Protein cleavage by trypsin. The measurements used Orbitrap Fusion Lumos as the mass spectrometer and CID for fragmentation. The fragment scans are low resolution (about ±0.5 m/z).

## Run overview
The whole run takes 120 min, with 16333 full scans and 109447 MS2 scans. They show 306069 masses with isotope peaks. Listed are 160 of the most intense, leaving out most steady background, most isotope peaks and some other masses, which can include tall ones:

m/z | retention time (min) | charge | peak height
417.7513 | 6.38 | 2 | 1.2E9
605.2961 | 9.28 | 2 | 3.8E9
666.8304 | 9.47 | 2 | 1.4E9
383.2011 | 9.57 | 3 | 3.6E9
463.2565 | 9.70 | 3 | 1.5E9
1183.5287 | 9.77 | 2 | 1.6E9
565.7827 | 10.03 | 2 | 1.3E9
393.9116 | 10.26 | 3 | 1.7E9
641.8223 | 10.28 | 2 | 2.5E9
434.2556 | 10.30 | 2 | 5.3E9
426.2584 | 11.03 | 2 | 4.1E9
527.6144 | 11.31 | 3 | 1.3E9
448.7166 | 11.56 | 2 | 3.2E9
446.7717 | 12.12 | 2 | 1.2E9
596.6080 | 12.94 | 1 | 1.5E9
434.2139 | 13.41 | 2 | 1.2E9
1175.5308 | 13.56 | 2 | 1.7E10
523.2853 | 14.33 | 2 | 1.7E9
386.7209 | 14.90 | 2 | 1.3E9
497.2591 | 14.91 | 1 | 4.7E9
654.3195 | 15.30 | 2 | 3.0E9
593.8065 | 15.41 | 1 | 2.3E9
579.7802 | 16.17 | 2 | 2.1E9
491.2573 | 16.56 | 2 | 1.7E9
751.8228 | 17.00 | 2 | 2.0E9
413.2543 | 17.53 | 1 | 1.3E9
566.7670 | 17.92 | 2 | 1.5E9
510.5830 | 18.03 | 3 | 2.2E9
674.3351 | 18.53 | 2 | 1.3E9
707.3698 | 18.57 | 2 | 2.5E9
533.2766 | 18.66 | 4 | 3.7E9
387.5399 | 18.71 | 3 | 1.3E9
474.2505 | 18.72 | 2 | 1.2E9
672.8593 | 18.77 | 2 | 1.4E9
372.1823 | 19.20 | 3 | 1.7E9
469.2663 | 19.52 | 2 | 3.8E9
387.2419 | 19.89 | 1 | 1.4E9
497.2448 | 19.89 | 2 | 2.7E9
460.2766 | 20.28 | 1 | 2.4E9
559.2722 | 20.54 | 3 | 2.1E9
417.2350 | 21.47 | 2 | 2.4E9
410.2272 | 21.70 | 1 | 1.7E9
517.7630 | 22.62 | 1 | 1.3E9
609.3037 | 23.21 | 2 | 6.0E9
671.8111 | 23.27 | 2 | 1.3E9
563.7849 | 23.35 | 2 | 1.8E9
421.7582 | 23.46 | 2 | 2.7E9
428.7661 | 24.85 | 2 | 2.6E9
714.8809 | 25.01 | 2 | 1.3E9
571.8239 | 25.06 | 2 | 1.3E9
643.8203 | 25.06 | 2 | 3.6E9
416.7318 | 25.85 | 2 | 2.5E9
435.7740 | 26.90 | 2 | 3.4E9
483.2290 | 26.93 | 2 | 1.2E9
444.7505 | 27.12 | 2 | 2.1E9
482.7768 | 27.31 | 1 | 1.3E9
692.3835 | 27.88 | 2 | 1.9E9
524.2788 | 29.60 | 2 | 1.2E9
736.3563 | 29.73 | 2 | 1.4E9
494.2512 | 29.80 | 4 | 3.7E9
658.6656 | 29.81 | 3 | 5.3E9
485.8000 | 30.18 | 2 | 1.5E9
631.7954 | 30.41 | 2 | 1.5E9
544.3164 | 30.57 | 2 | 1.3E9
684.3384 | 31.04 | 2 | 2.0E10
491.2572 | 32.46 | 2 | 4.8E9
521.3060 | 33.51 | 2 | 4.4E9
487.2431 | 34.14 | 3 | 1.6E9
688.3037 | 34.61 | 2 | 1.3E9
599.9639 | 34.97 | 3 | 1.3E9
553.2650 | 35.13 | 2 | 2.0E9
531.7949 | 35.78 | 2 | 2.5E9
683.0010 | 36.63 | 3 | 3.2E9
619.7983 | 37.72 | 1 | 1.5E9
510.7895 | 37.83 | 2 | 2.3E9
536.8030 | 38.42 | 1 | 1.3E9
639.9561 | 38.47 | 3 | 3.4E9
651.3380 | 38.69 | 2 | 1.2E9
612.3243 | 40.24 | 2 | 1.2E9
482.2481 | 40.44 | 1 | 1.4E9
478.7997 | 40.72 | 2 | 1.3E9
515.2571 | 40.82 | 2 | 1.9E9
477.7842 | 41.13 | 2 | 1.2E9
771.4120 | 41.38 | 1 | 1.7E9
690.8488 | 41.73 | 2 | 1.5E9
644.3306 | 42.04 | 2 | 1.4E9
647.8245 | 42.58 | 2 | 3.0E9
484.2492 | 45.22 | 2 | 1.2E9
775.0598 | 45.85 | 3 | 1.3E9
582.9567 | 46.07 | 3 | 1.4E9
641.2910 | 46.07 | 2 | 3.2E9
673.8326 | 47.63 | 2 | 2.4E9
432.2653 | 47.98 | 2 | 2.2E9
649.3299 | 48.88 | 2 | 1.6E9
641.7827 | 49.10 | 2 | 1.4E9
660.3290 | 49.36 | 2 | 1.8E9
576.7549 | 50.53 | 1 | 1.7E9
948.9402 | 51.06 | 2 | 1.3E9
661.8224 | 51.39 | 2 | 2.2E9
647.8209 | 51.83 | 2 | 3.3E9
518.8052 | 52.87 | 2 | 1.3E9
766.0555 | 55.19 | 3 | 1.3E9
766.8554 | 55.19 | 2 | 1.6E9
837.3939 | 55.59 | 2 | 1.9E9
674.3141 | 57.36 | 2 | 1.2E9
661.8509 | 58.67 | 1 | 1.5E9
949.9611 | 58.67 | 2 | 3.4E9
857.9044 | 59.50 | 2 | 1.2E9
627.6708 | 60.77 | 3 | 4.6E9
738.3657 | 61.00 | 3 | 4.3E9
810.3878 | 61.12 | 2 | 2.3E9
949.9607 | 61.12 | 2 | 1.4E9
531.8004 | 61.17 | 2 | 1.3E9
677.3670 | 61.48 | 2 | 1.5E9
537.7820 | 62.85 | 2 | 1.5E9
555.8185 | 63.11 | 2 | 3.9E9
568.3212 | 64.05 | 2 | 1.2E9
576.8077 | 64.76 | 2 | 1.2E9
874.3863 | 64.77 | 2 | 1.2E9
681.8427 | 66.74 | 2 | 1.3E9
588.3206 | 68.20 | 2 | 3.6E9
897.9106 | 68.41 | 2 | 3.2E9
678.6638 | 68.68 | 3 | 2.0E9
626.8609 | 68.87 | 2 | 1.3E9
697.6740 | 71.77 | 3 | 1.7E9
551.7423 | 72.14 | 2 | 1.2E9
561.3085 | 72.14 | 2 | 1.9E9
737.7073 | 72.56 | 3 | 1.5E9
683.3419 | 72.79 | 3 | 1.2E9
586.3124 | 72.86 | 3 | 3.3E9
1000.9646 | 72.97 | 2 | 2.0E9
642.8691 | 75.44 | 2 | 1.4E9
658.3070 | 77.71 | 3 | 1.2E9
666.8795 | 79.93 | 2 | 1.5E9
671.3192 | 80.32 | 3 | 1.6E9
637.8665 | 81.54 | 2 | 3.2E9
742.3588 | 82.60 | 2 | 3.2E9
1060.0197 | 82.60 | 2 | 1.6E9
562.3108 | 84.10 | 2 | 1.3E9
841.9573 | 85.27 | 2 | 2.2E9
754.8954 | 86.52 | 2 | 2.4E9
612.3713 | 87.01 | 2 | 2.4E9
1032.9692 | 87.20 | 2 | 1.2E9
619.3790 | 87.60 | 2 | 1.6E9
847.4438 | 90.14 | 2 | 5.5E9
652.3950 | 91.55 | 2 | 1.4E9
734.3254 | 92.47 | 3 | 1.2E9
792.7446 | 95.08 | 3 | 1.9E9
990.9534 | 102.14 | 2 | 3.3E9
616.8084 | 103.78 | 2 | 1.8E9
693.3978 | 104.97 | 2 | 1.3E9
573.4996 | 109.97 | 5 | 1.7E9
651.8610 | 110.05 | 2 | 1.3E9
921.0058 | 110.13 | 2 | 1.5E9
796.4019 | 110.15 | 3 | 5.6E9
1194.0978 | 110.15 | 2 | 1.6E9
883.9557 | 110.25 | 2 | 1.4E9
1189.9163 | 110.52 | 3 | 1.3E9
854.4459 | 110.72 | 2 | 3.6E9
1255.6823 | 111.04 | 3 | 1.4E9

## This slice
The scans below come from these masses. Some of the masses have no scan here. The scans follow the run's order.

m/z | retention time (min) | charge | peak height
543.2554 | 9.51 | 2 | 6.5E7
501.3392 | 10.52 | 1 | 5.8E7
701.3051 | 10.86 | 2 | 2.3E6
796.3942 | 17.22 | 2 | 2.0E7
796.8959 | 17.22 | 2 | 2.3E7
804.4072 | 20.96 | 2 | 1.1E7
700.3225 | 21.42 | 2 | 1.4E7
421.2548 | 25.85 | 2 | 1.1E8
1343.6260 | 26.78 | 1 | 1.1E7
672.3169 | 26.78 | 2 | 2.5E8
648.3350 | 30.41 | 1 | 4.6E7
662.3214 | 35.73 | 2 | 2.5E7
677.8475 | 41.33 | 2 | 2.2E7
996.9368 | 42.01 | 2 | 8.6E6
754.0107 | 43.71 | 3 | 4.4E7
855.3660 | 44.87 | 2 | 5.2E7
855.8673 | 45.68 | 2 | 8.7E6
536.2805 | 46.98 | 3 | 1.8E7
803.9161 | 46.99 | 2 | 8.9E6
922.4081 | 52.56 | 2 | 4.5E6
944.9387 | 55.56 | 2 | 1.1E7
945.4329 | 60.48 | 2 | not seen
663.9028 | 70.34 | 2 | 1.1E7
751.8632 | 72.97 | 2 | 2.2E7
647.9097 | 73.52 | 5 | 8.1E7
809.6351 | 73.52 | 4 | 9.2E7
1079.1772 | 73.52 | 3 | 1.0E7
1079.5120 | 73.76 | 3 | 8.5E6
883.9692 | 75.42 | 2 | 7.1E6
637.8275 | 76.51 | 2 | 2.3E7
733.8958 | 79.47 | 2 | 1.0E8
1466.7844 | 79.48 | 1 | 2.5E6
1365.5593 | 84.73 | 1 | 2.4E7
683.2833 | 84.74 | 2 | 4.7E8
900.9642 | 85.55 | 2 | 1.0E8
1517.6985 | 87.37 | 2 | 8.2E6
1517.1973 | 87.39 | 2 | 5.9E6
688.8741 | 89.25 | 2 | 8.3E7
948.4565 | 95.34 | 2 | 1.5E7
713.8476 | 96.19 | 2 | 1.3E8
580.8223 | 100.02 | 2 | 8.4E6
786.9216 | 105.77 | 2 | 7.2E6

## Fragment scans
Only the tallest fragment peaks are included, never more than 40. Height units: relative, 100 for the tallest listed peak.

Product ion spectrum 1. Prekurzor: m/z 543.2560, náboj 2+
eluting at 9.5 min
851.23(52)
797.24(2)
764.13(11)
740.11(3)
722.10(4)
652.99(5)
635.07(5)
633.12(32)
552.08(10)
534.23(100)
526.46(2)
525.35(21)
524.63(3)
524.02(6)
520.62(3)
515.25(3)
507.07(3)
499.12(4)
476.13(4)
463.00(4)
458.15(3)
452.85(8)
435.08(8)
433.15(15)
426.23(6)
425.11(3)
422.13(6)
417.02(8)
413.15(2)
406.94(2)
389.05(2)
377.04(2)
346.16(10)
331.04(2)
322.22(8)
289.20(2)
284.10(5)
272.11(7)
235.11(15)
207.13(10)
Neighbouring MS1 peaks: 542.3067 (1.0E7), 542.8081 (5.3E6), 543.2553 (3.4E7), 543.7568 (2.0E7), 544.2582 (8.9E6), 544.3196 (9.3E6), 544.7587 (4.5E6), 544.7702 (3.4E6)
Best candidate: YASMVTSGNR
Estimated probability: 0.99
Peak assignments: 207.13 (a2); 235.11 (b2); 272.11 (y2-NH3); 289.20 (y2); 346.16 (y3); 417.02 (y8-H2O^2); 425.11 (a4); 426.23 (y8^2); 433.15 (y4); 435.08 (b4-H2O); 552.08 (b5); 633.12 (y6); 635.07 (b6-H2O); 652.99 (b6); 722.10 (b7-H2O); 740.11 (b7); 764.13 (y7); 797.24 (b8); 851.23 (y8)

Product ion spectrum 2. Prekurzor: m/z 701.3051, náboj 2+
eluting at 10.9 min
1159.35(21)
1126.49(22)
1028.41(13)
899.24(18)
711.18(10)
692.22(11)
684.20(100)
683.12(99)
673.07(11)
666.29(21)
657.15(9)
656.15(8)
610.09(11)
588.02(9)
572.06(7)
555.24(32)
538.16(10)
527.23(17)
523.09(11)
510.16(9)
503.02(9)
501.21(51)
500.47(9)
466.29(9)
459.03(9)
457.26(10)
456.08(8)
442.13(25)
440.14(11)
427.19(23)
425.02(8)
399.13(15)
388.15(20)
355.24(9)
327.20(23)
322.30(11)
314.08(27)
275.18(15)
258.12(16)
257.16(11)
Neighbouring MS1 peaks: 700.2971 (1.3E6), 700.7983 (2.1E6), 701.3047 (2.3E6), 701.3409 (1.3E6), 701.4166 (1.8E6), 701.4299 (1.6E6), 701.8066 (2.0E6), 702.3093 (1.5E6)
Best candidate: NQMESTTSGGSFR
Estimated probability: 0.95
Peak assignments: 466.29 (y4); 503.02 (b4); 523.09 (y5); 572.06 (b5-H2O); 610.09 (y6); 673.07 (b6-H2O); 692.22 (precursor-H2O^2); 711.18 (y7); 899.24 (y9); 1028.41 (y10); 1159.35 (y11)

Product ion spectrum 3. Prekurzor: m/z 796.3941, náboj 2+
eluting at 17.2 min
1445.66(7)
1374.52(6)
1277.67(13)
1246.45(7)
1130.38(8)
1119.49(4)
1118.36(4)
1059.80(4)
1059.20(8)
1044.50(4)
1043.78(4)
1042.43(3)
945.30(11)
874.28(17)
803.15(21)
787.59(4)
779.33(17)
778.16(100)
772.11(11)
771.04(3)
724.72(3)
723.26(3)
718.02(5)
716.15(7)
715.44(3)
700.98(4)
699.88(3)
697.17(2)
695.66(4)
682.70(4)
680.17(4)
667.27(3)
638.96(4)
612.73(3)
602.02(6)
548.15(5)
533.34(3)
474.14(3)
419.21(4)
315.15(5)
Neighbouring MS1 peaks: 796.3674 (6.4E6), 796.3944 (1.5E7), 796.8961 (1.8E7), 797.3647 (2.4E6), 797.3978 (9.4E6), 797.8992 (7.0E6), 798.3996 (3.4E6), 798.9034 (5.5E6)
Best candidate: NSIFANAASNQQQAK
Estimated probability: 0.99
Peak assignments: 315.15 (b3); 474.14 (y4); 533.34 (b5); 602.02 (y5); 695.66 (y13^2); 716.15 (y6); 718.02 (b7); 772.11 (b8-NH3); 803.15 (y7); 874.28 (y8); 945.30 (y9); 1042.43 (y10-NH3); 1059.20 (y10); 1118.36 (b11); 1119.49 (b11 13C); 1130.38 (y11); 1246.45 (b12); 1277.67 (y12); 1374.52 (b13); 1445.66 (b14)

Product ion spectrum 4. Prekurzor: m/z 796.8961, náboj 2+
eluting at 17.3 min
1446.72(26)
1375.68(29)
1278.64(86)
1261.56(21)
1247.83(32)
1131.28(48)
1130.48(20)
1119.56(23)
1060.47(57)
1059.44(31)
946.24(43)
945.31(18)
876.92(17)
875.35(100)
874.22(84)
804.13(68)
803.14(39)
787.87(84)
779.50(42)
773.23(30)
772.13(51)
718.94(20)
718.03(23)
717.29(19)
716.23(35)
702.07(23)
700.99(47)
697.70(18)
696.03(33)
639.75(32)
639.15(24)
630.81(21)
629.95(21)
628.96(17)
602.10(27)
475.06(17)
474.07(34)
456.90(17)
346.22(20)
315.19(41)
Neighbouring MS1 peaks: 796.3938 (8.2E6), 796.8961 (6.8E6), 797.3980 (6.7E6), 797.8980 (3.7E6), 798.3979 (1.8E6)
Relative to scan 3, this peptide measures about 1.00 Da heavier. Shared peaks include scan 3's b3, y4, y5, y6, y7, y8 and y9.
Best candidate: NSIFAN[+0.9840]AASNQQQAK
Estimated probability: 0.55
Other possibilities: NSIFANAASN[+0.9840]QQQAK 0.25; NSIFANAASNQQQAK via the M+1 peak 0.05; something unlisted 0.15
Peak assignments for the leading candidate: 315.19 (b3); 346.22 (y3); 474.07 (y4); 602.10 (y5); 630.81 (y12-H2O^2); 639.75 (y12^2); 716.23 (y6); 717.29 (y6 13C); 787.87 (precursor-H2O^2); 803.14 (y7); 874.22 (y8); 945.31 (y9); 1060.47 (y10); 1119.56 (b11); 1131.28 (y11); 1261.56 (y12-NH3); 1278.64 (y12); 1375.68 (b13); 1446.72 (b14)

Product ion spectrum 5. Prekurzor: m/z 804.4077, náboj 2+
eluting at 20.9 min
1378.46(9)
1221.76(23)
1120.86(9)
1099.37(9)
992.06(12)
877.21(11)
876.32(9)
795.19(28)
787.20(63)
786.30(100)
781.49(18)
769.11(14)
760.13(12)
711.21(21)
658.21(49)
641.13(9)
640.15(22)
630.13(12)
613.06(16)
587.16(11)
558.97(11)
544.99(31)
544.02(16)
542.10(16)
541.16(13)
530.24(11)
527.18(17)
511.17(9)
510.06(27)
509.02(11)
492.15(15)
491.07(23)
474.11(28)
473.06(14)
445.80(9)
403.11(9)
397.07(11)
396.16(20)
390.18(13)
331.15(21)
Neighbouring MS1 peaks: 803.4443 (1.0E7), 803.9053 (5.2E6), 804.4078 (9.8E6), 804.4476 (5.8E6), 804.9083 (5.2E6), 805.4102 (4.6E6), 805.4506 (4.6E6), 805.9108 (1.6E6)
Best candidate: no peptide assigned

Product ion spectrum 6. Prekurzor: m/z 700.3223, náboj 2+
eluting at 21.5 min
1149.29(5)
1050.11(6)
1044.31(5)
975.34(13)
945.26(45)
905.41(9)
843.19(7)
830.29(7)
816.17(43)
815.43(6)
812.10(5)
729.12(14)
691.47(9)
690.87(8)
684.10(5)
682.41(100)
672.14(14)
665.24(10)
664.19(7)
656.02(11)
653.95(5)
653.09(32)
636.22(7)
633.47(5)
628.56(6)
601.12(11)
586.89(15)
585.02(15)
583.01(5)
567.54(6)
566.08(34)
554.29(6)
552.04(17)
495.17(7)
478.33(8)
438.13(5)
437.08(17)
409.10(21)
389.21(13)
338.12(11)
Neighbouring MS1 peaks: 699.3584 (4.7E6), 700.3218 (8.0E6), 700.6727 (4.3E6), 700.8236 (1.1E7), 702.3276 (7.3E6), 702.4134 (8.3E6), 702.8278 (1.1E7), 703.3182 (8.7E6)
Best candidate: EPEVEYTYGANK
Estimated probability: 0.99
Peak assignments: 389.21 (y4); 409.10 (y7^2); 437.08 (b4-H2O); 438.13 (b4-H2O 13C); 552.04 (y5); 566.08 (b5-H2O); 653.09 (y6); 653.95 (y6 13C); 691.47 (precursor-H2O^2); 729.12 (b6-H2O); 816.17 (y7); 830.29 (b7-H2O); 945.26 (y8); 1044.31 (y9); 1050.11 (b9-H2O)

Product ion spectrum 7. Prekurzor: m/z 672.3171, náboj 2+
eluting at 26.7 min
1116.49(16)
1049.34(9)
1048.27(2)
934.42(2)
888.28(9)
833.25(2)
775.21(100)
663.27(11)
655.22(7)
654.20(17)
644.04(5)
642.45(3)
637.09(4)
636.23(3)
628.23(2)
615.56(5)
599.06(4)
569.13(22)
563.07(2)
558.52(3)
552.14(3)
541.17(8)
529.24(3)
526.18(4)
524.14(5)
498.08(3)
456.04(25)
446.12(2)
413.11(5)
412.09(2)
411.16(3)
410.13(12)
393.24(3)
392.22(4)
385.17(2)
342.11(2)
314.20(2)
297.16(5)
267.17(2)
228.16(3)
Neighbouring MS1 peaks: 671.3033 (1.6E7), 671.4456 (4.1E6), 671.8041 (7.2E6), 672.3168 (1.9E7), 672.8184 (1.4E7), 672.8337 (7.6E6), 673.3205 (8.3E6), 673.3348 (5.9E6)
Best candidate: INC[+125.0477]IPDQSSNK
Estimated probability: 0.99
Peak assignments: 228.16 (b2); 456.04 (b3); 541.17 (a4); 552.14 (b4-NH3); 563.07 (y5); 569.13 (b4); 615.56 (y10^2); 663.27 (precursor-H2O^2); 775.21 (y7); 888.28 (y8); 1116.49 (y9)

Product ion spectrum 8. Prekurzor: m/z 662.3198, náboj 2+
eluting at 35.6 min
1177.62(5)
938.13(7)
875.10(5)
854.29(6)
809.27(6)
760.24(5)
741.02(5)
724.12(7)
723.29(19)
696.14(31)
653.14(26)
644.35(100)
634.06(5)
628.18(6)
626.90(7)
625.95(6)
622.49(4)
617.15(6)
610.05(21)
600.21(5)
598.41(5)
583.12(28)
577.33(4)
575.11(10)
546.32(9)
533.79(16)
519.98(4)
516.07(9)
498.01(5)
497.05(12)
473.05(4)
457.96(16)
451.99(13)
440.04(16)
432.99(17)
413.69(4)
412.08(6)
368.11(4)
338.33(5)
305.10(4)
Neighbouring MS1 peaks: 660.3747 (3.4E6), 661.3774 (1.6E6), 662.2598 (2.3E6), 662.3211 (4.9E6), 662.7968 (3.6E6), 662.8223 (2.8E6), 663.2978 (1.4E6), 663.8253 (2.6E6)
Best candidate: EQQEILMNYR
Estimated probability: 0.99
Peak assignments: 368.11 (b3-H2O); 451.99 (y3); 497.05 (b4-H2O); 533.79 (y8^2); 583.12 (y4); 600.21 (a5); 610.05 (b5-H2O); 628.18 (b5); 653.14 (precursor-H2O^2); 696.14 (y5); 723.29 (b6-H2O); 809.27 (y6); 854.29 (b7-H2O)

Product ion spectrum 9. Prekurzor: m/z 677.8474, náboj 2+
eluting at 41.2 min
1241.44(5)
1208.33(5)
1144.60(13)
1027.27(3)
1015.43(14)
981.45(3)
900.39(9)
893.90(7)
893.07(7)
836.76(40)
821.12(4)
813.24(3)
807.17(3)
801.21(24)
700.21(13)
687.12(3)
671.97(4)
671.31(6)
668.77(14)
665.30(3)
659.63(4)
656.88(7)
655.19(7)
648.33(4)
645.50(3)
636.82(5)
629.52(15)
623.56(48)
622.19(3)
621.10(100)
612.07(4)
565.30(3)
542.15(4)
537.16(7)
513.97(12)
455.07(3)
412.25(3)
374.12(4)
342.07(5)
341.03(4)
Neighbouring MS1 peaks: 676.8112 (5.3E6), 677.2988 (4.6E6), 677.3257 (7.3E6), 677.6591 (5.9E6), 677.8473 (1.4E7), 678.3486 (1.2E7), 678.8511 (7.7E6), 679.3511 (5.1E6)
Best candidate: IPEDSIYYVQK
Estimated probability: 0.99
Peak assignments: 374.12 (y3); 455.07 (b4); 537.16 (y4); 542.15 (b5); 621.10 (y10^2); 655.19 (b6); 668.77 (precursor-H2O^2); 700.21 (y5); 801.21 (b7-NH3); 813.24 (y6); 900.39 (y7); 981.45 (b8); 1015.43 (y8); 1144.60 (y9); 1208.33 (b10); 1241.44 (y10)

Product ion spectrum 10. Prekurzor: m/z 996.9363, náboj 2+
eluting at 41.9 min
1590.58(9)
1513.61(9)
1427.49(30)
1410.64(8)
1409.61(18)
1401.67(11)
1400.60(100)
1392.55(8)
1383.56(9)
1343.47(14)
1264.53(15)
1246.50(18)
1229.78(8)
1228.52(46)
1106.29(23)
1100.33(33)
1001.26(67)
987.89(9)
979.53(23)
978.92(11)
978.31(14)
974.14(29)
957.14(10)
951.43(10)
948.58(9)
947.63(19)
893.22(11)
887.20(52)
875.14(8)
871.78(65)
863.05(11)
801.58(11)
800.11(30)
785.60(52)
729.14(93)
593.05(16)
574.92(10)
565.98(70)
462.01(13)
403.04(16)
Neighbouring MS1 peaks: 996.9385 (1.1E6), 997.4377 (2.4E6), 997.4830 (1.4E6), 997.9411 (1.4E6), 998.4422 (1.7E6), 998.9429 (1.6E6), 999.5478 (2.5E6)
Best candidate: SYGDGIGDQVNSAYYNNR
Estimated probability: 0.99
Peak assignments: 403.04 (y3); 462.01 (b5-H2O); 565.98 (y4); 593.05 (b6); 729.14 (y5); 785.60 (y14^2); 800.11 (y6); 871.78 (y16^2); 875.14 (b9-H2O); 887.20 (y7); 893.22 (b9); 987.89 (precursor-H2O^2); 1001.26 (y8); 1100.33 (y9); 1106.29 (b11); 1228.52 (y10); 1246.50 (b13-H2O); 1343.47 (y11); 1400.60 (y12); 1401.67 (y12 13C); 1427.49 (b14); 1513.61 (y13); 1590.58 (b15)

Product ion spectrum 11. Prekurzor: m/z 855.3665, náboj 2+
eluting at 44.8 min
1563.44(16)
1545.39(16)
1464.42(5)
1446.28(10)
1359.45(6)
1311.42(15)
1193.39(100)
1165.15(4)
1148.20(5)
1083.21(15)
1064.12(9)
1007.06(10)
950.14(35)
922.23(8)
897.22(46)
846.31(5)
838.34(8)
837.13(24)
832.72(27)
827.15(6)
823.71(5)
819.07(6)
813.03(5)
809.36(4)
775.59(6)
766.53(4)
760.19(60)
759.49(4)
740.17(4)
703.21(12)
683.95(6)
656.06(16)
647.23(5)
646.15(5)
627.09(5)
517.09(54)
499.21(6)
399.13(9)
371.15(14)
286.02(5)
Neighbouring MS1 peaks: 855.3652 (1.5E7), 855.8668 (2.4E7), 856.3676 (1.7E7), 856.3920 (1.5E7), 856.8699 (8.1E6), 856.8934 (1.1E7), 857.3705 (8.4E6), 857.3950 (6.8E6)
Best candidate: C[+125.0477]GIC[+125.0477]GEHGGEPSSVK
Estimated probability: 0.99
Peak assignments: 286.02 (b2); 399.13 (b3); 499.21 (y5-H2O); 517.09 (y5); 627.09 (b4); 646.15 (y6); 656.06 (a5 or y12^2); 683.95 (b5); 703.21 (y7); 760.19 (y8); 813.03 (b6); 846.31 (precursor-H2O^2); 897.22 (y9); 922.23 (a7); 950.14 (b7); 1007.06 (b8); 1064.12 (b9); 1083.21 (y11); 1165.15 (a10); 1193.39 (b10); 1311.42 (y12); 1359.45 (b12-H2O); 1446.28 (b13-H2O); 1545.39 (b14-H2O); 1563.44 (b14)

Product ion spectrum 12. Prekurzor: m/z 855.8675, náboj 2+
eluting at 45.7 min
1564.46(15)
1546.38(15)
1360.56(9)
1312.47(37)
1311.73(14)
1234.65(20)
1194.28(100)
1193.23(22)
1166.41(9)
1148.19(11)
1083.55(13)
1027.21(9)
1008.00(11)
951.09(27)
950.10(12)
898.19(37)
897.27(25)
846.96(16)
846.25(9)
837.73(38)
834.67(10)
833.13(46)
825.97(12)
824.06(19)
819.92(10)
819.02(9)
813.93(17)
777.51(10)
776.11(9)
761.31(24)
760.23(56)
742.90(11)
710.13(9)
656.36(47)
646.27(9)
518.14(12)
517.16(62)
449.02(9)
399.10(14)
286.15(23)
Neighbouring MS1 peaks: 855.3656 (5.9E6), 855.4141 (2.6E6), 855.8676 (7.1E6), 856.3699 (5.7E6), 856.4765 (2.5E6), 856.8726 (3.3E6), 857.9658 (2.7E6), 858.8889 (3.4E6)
Best candidate: C[+125.0477]GIC[+125.0477]GEHGGEPSSVK via the M+1 peak
Estimated probability: 0.99
Peak assignments: 286.15 (b2); 399.10 (b3); 449.02 (y9^2); 517.16 (y5); 518.14 (y5 13C); 646.27 (y6); 656.36 (y12^2); 760.23 (y8); 761.31 (y8 13C); 846.25 (precursor-H2O^2); 897.27 (y9); 950.10 (b7); 1083.55 (y11); 1193.23 (b10)

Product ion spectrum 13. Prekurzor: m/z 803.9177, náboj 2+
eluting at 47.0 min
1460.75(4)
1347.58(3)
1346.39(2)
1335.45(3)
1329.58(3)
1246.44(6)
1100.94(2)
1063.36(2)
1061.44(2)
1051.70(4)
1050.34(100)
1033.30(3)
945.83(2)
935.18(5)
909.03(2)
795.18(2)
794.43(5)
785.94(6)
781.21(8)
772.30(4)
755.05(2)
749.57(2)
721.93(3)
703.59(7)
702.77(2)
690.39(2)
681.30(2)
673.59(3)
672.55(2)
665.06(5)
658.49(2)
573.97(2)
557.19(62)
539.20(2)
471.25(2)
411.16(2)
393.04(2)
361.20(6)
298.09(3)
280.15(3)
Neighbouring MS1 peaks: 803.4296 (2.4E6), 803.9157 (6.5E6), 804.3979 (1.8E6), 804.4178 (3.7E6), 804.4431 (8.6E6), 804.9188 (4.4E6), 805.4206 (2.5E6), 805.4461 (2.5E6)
Best candidate: RAENGMIYDPVTIK
Estimated probability: 0.99
Peak assignments: 361.20 (y3); 471.25 (b4); 539.20 (y5-H2O); 557.19 (y5); 672.55 (y6); 690.39 (y12^2); 772.30 (b7); 935.18 (b8); 1033.30 (b9-NH3); 1050.34 (b9); 1061.44 (y9-H2O); 1246.44 (b11); 1329.58 (b12-H2O); 1347.58 (b12); 1460.75 (b13)

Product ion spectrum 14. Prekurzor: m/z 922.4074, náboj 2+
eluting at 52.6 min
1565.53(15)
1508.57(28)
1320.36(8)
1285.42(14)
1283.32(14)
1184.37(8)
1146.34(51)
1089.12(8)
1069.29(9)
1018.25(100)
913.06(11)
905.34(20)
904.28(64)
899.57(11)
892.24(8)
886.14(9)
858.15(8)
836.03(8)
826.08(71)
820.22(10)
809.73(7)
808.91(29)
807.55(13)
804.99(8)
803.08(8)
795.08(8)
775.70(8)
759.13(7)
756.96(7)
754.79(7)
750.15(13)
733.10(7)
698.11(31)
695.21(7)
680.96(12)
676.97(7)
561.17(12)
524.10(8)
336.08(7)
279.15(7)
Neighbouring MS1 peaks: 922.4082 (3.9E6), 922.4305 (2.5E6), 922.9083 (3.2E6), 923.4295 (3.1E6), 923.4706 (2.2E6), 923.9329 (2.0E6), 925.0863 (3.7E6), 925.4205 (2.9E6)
Best candidate: NPSDNGIGAPTSGDGPAGPY
Estimated probability: 0.90
Peak assignments: 279.15 (y2); 336.08 (y3); 561.17 (y6); 680.96 (b7-NH3); 698.11 (b7); 733.10 (y8); 803.08 (y9-NH3); 820.22 (y9); 826.08 (b9); 913.06 (precursor-H2O^2); 1018.25 (y11); 1089.12 (y12); 1146.34 (y13); 1283.32 (b14); 1508.57 (b17); 1565.53 (b18)

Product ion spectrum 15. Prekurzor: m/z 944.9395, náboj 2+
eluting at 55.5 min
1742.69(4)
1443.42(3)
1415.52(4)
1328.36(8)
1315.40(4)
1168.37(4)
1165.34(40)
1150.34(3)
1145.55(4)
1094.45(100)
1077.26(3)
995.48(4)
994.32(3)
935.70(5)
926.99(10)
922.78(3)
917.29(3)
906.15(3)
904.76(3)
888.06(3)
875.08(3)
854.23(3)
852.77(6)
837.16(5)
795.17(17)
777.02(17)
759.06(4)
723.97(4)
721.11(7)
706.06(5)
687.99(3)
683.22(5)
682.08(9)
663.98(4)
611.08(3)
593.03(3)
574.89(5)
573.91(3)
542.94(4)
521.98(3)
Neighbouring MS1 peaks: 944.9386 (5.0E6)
Best candidate: IASDSSYAPFEFQNGQK
Estimated probability: 0.99
Peak assignments: 542.94 (b6-H2O); 706.06 (b7-H2O); 721.11 (y6); 723.97 (b7); 777.02 (b8-H2O); 795.17 (b8); 852.77 (y15^2); 935.70 (precursor-H2O^2); 1077.26 (y9-NH3); 1094.45 (y9); 1150.34 (b11-H2O); 1165.34 (y10); 1168.37 (b11); 1315.40 (b12); 1328.36 (y11); 1443.42 (b13); 1742.69 (b16)

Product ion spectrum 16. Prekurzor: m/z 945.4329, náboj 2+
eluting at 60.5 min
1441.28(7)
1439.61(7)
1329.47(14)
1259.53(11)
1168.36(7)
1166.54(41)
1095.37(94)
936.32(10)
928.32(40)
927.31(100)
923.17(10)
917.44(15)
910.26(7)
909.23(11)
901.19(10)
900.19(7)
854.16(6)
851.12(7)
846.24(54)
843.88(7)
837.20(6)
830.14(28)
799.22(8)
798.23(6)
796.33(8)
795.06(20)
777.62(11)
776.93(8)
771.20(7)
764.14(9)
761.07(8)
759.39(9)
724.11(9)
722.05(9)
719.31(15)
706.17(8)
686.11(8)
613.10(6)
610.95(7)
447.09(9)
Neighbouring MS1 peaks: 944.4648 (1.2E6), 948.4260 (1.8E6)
Compared with scan 15, the neutral mass is about 0.99 Da heavier. The peaks in common include that scan's b7, b8 and b11.
Best candidate: IASDSSYAPFEFQN[+0.9840]GQK
Estimated probability: 0.70
Other possibilities: IASDSSYAPFEFQNGQ[+0.9840]K 0.05; something unlisted 0.25
Peak assignments for the leading candidate: 447.09 (y4); 706.17 (b7-H2O); 722.05 (y6); 724.11 (b7); 795.06 (b8); 851.12 (y7); 936.32 (precursor-H2O^2); 1095.37 (y9); 1166.54 (y10); 1168.36 (b11); 1329.47 (y11)

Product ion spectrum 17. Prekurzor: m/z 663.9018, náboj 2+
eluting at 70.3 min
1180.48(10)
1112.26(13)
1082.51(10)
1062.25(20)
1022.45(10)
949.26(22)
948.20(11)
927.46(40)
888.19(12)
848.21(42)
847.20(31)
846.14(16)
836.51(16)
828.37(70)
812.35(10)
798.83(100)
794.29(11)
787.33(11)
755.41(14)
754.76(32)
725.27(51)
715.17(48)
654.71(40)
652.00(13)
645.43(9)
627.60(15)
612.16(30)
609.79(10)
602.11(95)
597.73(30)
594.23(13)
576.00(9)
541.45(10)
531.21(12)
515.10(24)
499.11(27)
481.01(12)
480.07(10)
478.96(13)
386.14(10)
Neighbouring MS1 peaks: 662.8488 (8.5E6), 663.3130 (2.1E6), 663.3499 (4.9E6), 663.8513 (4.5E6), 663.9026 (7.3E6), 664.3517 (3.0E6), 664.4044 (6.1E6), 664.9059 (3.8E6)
Best candidate: IGASAVILSPIASK
Estimated probability: 0.99
Peak assignments: 481.01 (b6-H2O); 499.11 (b6); 515.10 (y5); 594.23 (b7-H2O); 602.11 (y6); 612.16 (b7); 654.71 (precursor-H2O^2); 715.17 (y7); 725.27 (b8); 794.29 (b9-H2O); 812.35 (b9); 828.37 (y8); 927.46 (y9); 1022.45 (b11); 1180.48 (b13)

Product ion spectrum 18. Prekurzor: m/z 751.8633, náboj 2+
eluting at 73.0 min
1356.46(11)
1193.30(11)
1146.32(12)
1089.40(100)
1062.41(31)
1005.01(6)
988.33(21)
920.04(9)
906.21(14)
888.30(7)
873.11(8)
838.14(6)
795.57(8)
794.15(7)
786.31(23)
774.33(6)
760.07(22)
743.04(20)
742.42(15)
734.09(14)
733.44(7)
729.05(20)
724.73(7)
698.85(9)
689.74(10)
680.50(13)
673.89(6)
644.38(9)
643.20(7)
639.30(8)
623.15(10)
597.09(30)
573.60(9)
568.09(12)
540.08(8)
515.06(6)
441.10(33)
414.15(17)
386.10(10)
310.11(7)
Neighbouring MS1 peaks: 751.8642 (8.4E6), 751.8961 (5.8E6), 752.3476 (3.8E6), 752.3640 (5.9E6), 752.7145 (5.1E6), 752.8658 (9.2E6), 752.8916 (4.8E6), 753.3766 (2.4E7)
Best candidate: AADGVTDLYGVMYK
Estimated probability: 0.99
Peak assignments: 310.11 (y2); 386.10 (a5); 414.15 (b5); 441.10 (y3); 515.06 (b6); 540.08 (y4); 597.09 (y5); 623.15 (y11^2); 760.07 (y6); 873.11 (y7); 888.30 (b9-H2O); 906.21 (b9); 988.33 (y8); 1062.41 (b11); 1089.40 (y9); 1193.30 (b12); 1356.46 (b13)

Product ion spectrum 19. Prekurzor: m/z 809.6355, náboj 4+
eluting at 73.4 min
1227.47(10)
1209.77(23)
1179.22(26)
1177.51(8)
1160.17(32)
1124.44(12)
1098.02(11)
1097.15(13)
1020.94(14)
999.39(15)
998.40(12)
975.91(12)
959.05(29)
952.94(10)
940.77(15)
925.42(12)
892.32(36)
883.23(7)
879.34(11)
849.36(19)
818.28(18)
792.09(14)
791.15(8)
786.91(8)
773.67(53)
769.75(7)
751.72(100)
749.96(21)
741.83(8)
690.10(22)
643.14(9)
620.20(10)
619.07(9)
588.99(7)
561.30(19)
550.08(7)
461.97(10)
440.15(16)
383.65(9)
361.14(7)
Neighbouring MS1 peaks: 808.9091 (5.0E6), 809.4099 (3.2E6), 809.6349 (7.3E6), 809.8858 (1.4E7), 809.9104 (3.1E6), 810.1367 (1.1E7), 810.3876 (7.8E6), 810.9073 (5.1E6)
Best candidate: HYDVHNLYGWSQTRPTYEAVQEVTGER
Estimated probability: 0.99
Peak assignments: 361.14 (y3); 383.65 (b6^2); 440.15 (b7^2); 461.97 (y4); 550.08 (b9^2); 561.30 (y5); 619.07 (b15^3); 643.14 (b10^2); 690.10 (y6); 741.83 (b12-H2O^2); 773.67 (b19^3); 818.28 (y7); 879.34 (b7 or b14^2); 892.32 (b22^3); 925.42 (b23^3); 940.77 (y24^3); 975.91 (y17^2); 1124.44 (b18^2); 1160.17 (b19^2); 1179.22 (y20^2); 1209.77 (b20^2)

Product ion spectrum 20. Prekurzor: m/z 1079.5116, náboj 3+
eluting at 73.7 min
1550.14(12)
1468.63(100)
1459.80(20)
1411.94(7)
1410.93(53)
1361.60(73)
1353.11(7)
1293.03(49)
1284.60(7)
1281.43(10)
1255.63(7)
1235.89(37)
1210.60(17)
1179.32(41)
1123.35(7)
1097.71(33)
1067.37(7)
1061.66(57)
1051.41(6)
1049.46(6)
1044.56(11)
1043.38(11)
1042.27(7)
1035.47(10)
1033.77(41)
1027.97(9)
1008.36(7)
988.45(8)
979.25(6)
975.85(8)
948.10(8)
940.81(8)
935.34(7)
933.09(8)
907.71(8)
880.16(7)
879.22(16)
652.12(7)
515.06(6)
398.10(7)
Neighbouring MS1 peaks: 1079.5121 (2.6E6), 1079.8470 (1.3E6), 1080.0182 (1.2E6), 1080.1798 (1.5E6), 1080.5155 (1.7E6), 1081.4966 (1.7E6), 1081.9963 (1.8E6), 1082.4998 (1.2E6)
Best candidate: HYDVHNLYGWSQTRPTYEAVQEVTGER via the M+1 peak
Estimated probability: 0.80
Other possibilities: HYDVHN[+0.9840]LYGWSQTRPTYEAVQEVTGER 0.05; something unlisted 0.15
Peak assignments for the leading candidate: 398.10 (b3-H2O); 515.06 (b4); 652.12 (b5); 879.22 (b7 or b14^2); 940.81 (y24^3); 975.85 (y17^2); 988.45 (y9); 1033.77 (y26^3); 1042.27 (b8); 1097.71 (y19^2); 1179.32 (y20^2); 1235.89 (y21^2); 1293.03 (y22^2); 1361.60 (y23^2); 1410.93 (y24^2); 1468.63 (y25^2); 1550.14 (y26^2)

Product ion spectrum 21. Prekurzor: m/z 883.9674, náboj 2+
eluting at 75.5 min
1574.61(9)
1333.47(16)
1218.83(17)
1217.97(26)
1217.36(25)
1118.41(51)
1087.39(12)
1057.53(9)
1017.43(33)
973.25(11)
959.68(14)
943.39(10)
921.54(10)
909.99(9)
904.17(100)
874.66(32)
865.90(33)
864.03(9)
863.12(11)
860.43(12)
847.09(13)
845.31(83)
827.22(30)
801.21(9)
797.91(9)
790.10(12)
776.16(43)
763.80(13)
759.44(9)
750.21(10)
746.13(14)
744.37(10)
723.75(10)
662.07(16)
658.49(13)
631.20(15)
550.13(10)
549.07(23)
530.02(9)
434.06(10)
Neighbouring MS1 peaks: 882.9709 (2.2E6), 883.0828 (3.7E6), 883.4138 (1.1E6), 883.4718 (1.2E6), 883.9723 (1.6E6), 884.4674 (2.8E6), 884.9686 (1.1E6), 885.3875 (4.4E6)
Best candidate: TSVYVVTIQNIDSTAR
Estimated probability: 0.99
Peak assignments: 434.06 (y4); 549.07 (y5); 631.20 (b6-H2O); 662.07 (y6); 750.21 (b7); 776.16 (y7); 790.10 (y14^2); 845.31 (b8-H2O); 863.12 (b8); 874.66 (precursor-H2O^2); 904.17 (y8); 973.25 (b9-H2O); 1017.43 (y9); 1087.39 (b10-H2O); 1118.41 (y10); 1217.36 (y11); 1333.47 (b12); 1574.61 (b15-H2O)

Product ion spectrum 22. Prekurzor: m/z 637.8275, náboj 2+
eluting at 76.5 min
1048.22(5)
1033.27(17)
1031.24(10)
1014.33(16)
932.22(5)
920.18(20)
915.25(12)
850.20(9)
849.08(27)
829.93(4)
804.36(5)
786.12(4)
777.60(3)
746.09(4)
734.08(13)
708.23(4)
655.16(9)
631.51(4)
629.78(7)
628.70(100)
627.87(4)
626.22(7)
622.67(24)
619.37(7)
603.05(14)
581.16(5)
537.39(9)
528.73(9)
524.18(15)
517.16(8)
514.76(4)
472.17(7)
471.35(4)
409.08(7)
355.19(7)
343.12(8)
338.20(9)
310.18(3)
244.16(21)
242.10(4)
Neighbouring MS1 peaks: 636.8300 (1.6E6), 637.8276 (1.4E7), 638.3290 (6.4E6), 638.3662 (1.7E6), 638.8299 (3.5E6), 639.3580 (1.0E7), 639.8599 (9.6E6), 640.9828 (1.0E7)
Best candidate: QLLADMMEVPK
Estimated probability: 0.99
Peak assignments: 242.10 (b2); 244.16 (y2); 338.20 (b3-NH3); 343.12 (y3); 355.19 (b3); 409.08 (b4-NH3); 472.17 (y4); 517.16 (y9^2); 524.18 (b5-NH3); 603.05 (y5); 628.70 (precursor-H2O^2); 655.16 (b6-NH3); 734.08 (y6); 786.12 (b7-NH3); 849.08 (y7); 850.20 (y7 13C); 915.25 (b8-NH3); 920.18 (y8); 932.22 (b8); 1014.33 (b9-NH3); 1031.24 (b9); 1033.27 (y9)

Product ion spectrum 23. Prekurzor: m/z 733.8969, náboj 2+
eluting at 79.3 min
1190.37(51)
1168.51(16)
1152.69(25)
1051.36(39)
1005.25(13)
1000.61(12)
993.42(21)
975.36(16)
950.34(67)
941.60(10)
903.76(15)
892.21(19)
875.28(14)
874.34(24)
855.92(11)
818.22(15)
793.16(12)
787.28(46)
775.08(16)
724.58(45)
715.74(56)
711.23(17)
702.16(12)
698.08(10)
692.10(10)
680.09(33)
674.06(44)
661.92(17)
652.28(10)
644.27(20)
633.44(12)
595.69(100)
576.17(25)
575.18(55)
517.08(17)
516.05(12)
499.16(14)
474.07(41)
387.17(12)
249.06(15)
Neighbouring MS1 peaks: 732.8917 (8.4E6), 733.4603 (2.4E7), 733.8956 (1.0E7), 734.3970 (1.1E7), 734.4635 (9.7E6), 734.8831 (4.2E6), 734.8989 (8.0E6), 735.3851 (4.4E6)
Best candidate: GEGATTYLVTSVLR
Estimated probability: 0.99
Peak assignments: 387.17 (y3); 474.07 (y4); 499.16 (b6-H2O); 517.08 (b6); 575.18 (y5); 576.17 (y5 13C); 674.06 (y6); 680.09 (b7); 724.58 (precursor-H2O^2); 775.08 (b8-H2O); 787.28 (y7); 793.16 (b8); 892.21 (b9); 950.34 (y8); 975.36 (b10-H2O); 993.42 (b10); 1051.36 (y9)

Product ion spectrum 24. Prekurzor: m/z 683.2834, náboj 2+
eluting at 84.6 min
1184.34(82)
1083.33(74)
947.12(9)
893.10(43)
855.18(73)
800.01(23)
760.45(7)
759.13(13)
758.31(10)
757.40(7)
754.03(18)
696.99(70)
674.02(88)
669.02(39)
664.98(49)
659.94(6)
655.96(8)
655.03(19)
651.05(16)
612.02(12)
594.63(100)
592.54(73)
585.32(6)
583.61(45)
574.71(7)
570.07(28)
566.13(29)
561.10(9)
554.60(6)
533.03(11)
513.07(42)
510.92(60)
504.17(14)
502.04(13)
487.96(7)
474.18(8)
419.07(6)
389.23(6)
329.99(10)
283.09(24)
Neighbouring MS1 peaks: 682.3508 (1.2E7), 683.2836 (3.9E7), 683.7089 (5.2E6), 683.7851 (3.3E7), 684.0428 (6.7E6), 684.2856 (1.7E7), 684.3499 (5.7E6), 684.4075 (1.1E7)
Best candidate: RFDFMGTC[+125.0477]TY
Estimated probability: 0.99
Peak assignments: 283.09 (y2); 419.07 (b3); 510.92 (y3); 566.13 (b4); 592.54 (b9^2); 612.02 (y4); 651.05 (y5-H2O); 669.02 (y5); 674.02 (precursor-H2O^2); 696.99 (b5); 754.03 (b6); 800.01 (y6); 855.18 (b7); 947.12 (y7); 1083.33 (b8); 1184.34 (b9)

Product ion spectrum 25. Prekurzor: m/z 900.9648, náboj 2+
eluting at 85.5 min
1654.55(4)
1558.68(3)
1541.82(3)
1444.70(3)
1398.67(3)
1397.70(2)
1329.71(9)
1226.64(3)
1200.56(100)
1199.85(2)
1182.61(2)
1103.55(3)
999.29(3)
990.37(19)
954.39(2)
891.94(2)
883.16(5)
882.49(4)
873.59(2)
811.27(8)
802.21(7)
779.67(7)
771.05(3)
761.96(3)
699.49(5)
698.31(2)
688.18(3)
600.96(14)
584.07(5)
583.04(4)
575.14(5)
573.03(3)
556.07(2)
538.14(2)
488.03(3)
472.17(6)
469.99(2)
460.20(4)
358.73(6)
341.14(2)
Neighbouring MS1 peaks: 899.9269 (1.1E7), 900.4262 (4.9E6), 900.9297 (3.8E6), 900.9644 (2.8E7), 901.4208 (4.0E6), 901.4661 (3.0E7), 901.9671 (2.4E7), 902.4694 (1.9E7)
Best candidate: IENDEPLSTNIDSIIK
Estimated probability: 0.99
Peak assignments: 460.20 (y4); 472.17 (b4); 573.03 (a5); 575.14 (y5); 583.04 (b5-H2O); 584.07 (b5-NH3); 600.96 (b5 or y11^2); 688.18 (y6); 698.31 (b6); 802.21 (y7); 811.27 (b7); 891.94 (precursor-H2O^2); 990.37 (y9); 999.29 (b9); 1103.55 (y10); 1182.61 (y11-H2O); 1200.56 (y11); 1226.64 (b11); 1329.71 (y12); 1444.70 (y13); 1558.68 (y14); 1654.55 (b15)

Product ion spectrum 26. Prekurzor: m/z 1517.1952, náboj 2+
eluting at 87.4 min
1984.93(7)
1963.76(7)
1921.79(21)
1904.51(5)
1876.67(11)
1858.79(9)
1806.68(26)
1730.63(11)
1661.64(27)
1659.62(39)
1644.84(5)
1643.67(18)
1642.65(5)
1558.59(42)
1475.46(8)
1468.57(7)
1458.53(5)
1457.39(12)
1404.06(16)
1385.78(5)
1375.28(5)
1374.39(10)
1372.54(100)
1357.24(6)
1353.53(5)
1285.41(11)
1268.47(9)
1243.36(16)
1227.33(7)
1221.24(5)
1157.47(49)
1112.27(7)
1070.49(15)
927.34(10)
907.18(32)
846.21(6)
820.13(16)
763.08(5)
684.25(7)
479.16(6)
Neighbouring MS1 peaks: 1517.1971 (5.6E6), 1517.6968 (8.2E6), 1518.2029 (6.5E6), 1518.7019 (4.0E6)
Best candidate: IITEVQQDGQDFTWSQSYSGGNIMSNK
Estimated probability: 0.99
Peak assignments: 479.16 (y4); 684.25 (b6); 763.08 (y7); 820.13 (y8); 907.18 (y9); 927.34 (b8); 1070.49 (y10); 1112.27 (b10); 1157.47 (y11); 1227.33 (b11); 1268.47 (y12-NH3); 1285.41 (y12); 1353.53 (y24^2); 1372.54 (y13); 1374.39 (b12); 1375.28 (b12 13C); 1404.06 (y25^2); 1457.39 (b13-H2O); 1475.46 (b13); 1558.59 (y14); 1642.65 (y15-NH3); 1643.67 (b14-H2O); 1644.84 (b14-H2O 13C); 1659.62 (y15); 1661.64 (b14); 1730.63 (b15-H2O); 1806.68 (y16); 1858.79 (b16-H2O); 1876.67 (b16); 1904.51 (y17-NH3); 1921.79 (y17); 1963.76 (b17)

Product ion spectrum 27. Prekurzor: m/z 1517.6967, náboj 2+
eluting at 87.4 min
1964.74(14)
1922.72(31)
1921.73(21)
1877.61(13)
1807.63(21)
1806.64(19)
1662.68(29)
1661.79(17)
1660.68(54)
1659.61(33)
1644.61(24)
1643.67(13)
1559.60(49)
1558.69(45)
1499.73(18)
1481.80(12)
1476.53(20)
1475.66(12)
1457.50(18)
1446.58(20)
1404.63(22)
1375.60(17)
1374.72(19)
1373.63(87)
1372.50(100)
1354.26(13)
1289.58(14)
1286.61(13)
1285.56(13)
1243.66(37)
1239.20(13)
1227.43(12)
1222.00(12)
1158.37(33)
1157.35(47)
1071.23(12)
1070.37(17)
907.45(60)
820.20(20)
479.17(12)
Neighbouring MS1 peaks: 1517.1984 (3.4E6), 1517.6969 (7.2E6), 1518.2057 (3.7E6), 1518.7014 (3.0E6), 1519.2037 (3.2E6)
Against scan 26, the neutral mass is about 1.00 Da heavier. The peaks in common include scan 26's b11, b13, y4, y8, y9, y10 and y11.
Best candidate: IITEVQQDGQDFTWSQ[+0.9840]SYSGGNIMSNK
Estimated probability: 0.55
Other possibilities: IITEVQQDGQDFTWSQSYSGGNIMSNK via the M+1 peak 0.30
Peak assignments for the leading candidate: 479.17 (y4); 820.20 (y8); 907.45 (y9); 1070.37 (y10); 1071.23 (y10 13C); 1157.35 (y11); 1158.37 (y11 13C); 1227.43 (b11); 1286.61 (y12); 1289.58 (y23^2); 1354.26 (y24^2); 1404.63 (y25^2); 1457.50 (b13-H2O); 1475.66 (b13); 1559.60 (y14); 1643.67 (b14-H2O or y15-NH3); 1644.61 (b14-NH3); 1660.68 (y15); 1877.61 (b16); 1922.72 (y17); 1964.74 (b17)

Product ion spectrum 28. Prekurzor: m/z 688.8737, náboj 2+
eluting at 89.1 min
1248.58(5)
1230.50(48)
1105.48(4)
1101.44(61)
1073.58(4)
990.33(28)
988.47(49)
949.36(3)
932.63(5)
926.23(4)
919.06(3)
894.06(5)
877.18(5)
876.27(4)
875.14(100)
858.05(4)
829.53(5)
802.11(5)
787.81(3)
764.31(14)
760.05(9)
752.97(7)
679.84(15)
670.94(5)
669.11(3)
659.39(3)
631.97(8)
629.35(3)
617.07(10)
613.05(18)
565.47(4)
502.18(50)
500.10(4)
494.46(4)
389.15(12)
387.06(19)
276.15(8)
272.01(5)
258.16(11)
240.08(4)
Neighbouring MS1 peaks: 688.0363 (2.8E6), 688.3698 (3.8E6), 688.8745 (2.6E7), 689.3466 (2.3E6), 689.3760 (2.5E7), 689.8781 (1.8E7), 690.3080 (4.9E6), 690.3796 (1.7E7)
Best candidate: RDDLIFDIIEK
Estimated probability: 0.99
Peak assignments: 258.16 (y2-H2O); 272.01 (b2); 276.15 (y2); 387.06 (b3); 389.15 (y3); 500.10 (b4); 502.18 (y4); 613.05 (b5); 617.07 (y5); 679.84 (precursor-H2O^2); 760.05 (b6); 764.31 (y6); 875.14 (b7); 876.27 (b7 13C); 877.18 (y7); 988.47 (b8); 990.33 (y8); 1073.58 (a9); 1101.44 (b9); 1105.48 (y9); 1230.50 (b10)

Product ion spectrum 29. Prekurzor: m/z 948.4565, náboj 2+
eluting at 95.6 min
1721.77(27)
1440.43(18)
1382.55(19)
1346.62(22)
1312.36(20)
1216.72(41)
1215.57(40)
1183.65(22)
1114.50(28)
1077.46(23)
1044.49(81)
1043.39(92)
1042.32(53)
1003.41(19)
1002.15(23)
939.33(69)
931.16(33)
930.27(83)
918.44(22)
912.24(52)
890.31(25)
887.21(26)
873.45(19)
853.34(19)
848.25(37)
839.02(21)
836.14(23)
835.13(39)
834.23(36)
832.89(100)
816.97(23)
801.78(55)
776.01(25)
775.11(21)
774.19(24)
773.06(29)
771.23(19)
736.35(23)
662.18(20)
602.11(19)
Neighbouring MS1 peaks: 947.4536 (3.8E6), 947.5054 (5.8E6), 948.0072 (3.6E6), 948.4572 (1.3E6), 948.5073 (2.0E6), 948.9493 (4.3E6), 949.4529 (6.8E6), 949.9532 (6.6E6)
Best candidate: unknown

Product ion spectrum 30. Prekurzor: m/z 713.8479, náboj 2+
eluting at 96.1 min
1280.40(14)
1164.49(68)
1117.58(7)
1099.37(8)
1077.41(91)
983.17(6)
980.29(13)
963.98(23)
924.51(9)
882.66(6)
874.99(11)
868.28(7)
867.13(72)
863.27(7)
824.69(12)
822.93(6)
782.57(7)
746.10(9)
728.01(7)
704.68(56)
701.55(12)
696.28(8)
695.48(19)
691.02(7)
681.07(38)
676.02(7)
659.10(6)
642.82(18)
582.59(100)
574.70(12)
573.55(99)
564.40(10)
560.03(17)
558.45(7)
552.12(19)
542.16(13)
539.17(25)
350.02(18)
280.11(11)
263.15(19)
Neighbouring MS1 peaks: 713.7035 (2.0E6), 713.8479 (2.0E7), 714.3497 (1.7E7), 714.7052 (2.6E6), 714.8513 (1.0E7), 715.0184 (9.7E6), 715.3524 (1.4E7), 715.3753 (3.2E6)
Best candidate: FDSPIWEELYK
Estimated probability: 0.99
Peak assignments: 263.15 (b2); 350.02 (b3); 539.17 (y8^2); 542.16 (b5-H2O); 552.12 (y4); 560.03 (b5); 582.59 (y9^2); 681.07 (y5); 704.68 (precursor-H2O^2); 728.01 (b6-H2O); 746.10 (b6); 867.13 (y6); 868.28 (y6 13C); 874.99 (b7); 980.29 (y7); 1077.41 (y8); 1099.37 (b9-H2O); 1117.58 (b9); 1164.49 (y9); 1280.40 (b10)

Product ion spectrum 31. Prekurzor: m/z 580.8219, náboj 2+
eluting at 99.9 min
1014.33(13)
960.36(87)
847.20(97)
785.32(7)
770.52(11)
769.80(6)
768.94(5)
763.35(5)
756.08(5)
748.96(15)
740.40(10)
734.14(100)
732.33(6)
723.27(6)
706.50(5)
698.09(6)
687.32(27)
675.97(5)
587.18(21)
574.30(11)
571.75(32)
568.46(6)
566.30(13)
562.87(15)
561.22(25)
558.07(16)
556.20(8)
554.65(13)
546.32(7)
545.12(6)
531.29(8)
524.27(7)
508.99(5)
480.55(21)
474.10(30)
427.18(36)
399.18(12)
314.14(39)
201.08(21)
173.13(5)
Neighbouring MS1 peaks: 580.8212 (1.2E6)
Best candidate: AEIIFLC[+125.0477]VK
Estimated probability: 0.99
Peak assignments: 173.13 (a2); 201.08 (b2); 314.14 (b3); 399.18 (a4); 427.18 (b4); 474.10 (y3); 480.55 (y7^2); 545.12 (y8^2); 546.32 (a5); 556.20 (b5-H2O); 571.75 (precursor-H2O^2); 574.30 (b5); 587.18 (y4); 687.32 (b6); 734.14 (y5); 847.20 (y6); 960.36 (y7); 1014.33 (b8)

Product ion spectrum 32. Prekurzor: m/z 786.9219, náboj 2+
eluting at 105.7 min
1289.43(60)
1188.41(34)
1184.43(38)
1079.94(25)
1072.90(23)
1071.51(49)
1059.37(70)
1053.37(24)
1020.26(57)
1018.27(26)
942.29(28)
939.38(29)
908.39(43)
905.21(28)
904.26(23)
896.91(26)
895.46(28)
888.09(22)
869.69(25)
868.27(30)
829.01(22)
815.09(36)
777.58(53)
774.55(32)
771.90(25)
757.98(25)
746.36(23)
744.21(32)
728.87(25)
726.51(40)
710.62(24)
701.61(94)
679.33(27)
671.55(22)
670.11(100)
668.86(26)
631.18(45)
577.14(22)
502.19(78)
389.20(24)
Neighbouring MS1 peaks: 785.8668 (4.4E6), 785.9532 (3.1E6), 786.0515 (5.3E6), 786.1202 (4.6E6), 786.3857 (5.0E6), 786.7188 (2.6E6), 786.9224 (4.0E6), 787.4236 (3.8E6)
Best candidate: GIITEDEALELLEK
Estimated probability: 0.99
Peak assignments: 389.20 (y3); 502.19 (y4); 631.18 (y5); 701.61 (y12^2); 744.21 (y6); 777.58 (precursor-H2O^2); 942.29 (b9); 1053.37 (b10-H2O); 1059.37 (y9); 1184.43 (b11); 1188.41 (y10); 1289.43 (y11)

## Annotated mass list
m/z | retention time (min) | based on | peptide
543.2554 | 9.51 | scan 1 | YASMVTSGNR
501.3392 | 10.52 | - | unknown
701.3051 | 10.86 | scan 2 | NQMESTTSGGSFR
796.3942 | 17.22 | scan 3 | NSIFANAASNQQQAK
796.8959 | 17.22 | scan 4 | NSIFAN[+0.9840]AASNQQQAK (uncertain)
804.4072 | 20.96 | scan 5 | unknown
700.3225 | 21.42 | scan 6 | EPEVEYTYGANK
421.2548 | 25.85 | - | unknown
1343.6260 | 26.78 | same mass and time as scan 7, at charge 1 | INC[+125.0477]IPDQSSNK
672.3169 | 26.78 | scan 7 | INC[+125.0477]IPDQSSNK
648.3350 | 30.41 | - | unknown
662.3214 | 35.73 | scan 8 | EQQEILMNYR
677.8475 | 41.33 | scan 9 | IPEDSIYYVQK
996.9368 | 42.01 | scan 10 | SYGDGIGDQVNSAYYNNR
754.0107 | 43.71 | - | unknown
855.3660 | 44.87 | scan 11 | C[+125.0477]GIC[+125.0477]GEHGGEPSSVK
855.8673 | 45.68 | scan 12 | C[+125.0477]GIC[+125.0477]GEHGGEPSSVK via the M+1 peak
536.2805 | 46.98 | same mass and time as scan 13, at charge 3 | RAENGMIYDPVTIK
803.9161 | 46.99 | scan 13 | RAENGMIYDPVTIK
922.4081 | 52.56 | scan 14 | NPSDNGIGAPTSGDGPAGPY
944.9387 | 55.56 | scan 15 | IASDSSYAPFEFQNGQK
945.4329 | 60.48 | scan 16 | IASDSSYAPFEFQN[+0.9840]GQK (uncertain)
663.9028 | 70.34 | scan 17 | IGASAVILSPIASK
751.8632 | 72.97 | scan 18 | AADGVTDLYGVMYK
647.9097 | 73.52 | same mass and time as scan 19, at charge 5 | HYDVHNLYGWSQTRPTYEAVQEVTGER
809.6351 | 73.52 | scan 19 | HYDVHNLYGWSQTRPTYEAVQEVTGER
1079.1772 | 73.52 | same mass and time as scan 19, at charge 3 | HYDVHNLYGWSQTRPTYEAVQEVTGER
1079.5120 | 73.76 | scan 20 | HYDVHNLYGWSQTRPTYEAVQEVTGER via the M+1 peak (uncertain)
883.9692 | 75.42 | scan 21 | TSVYVVTIQNIDSTAR
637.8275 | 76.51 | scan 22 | QLLADMMEVPK
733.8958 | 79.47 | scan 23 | GEGATTYLVTSVLR
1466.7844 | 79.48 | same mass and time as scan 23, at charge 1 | GEGATTYLVTSVLR
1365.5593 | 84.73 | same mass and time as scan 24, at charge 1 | RFDFMGTC[+125.0477]TY
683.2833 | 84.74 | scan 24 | RFDFMGTC[+125.0477]TY
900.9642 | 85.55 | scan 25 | IENDEPLSTNIDSIIK
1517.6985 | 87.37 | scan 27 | IITEVQQDGQDFTWSQ[+0.9840]SYSGGNIMSNK (uncertain)
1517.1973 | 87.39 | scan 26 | IITEVQQDGQDFTWSQSYSGGNIMSNK
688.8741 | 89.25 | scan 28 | RDDLIFDIIEK
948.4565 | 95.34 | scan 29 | unknown
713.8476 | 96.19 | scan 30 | FDSPIWEELYK
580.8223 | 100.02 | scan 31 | AEIIFLC[+125.0477]VK
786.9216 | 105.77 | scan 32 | GIITEDEALELLEK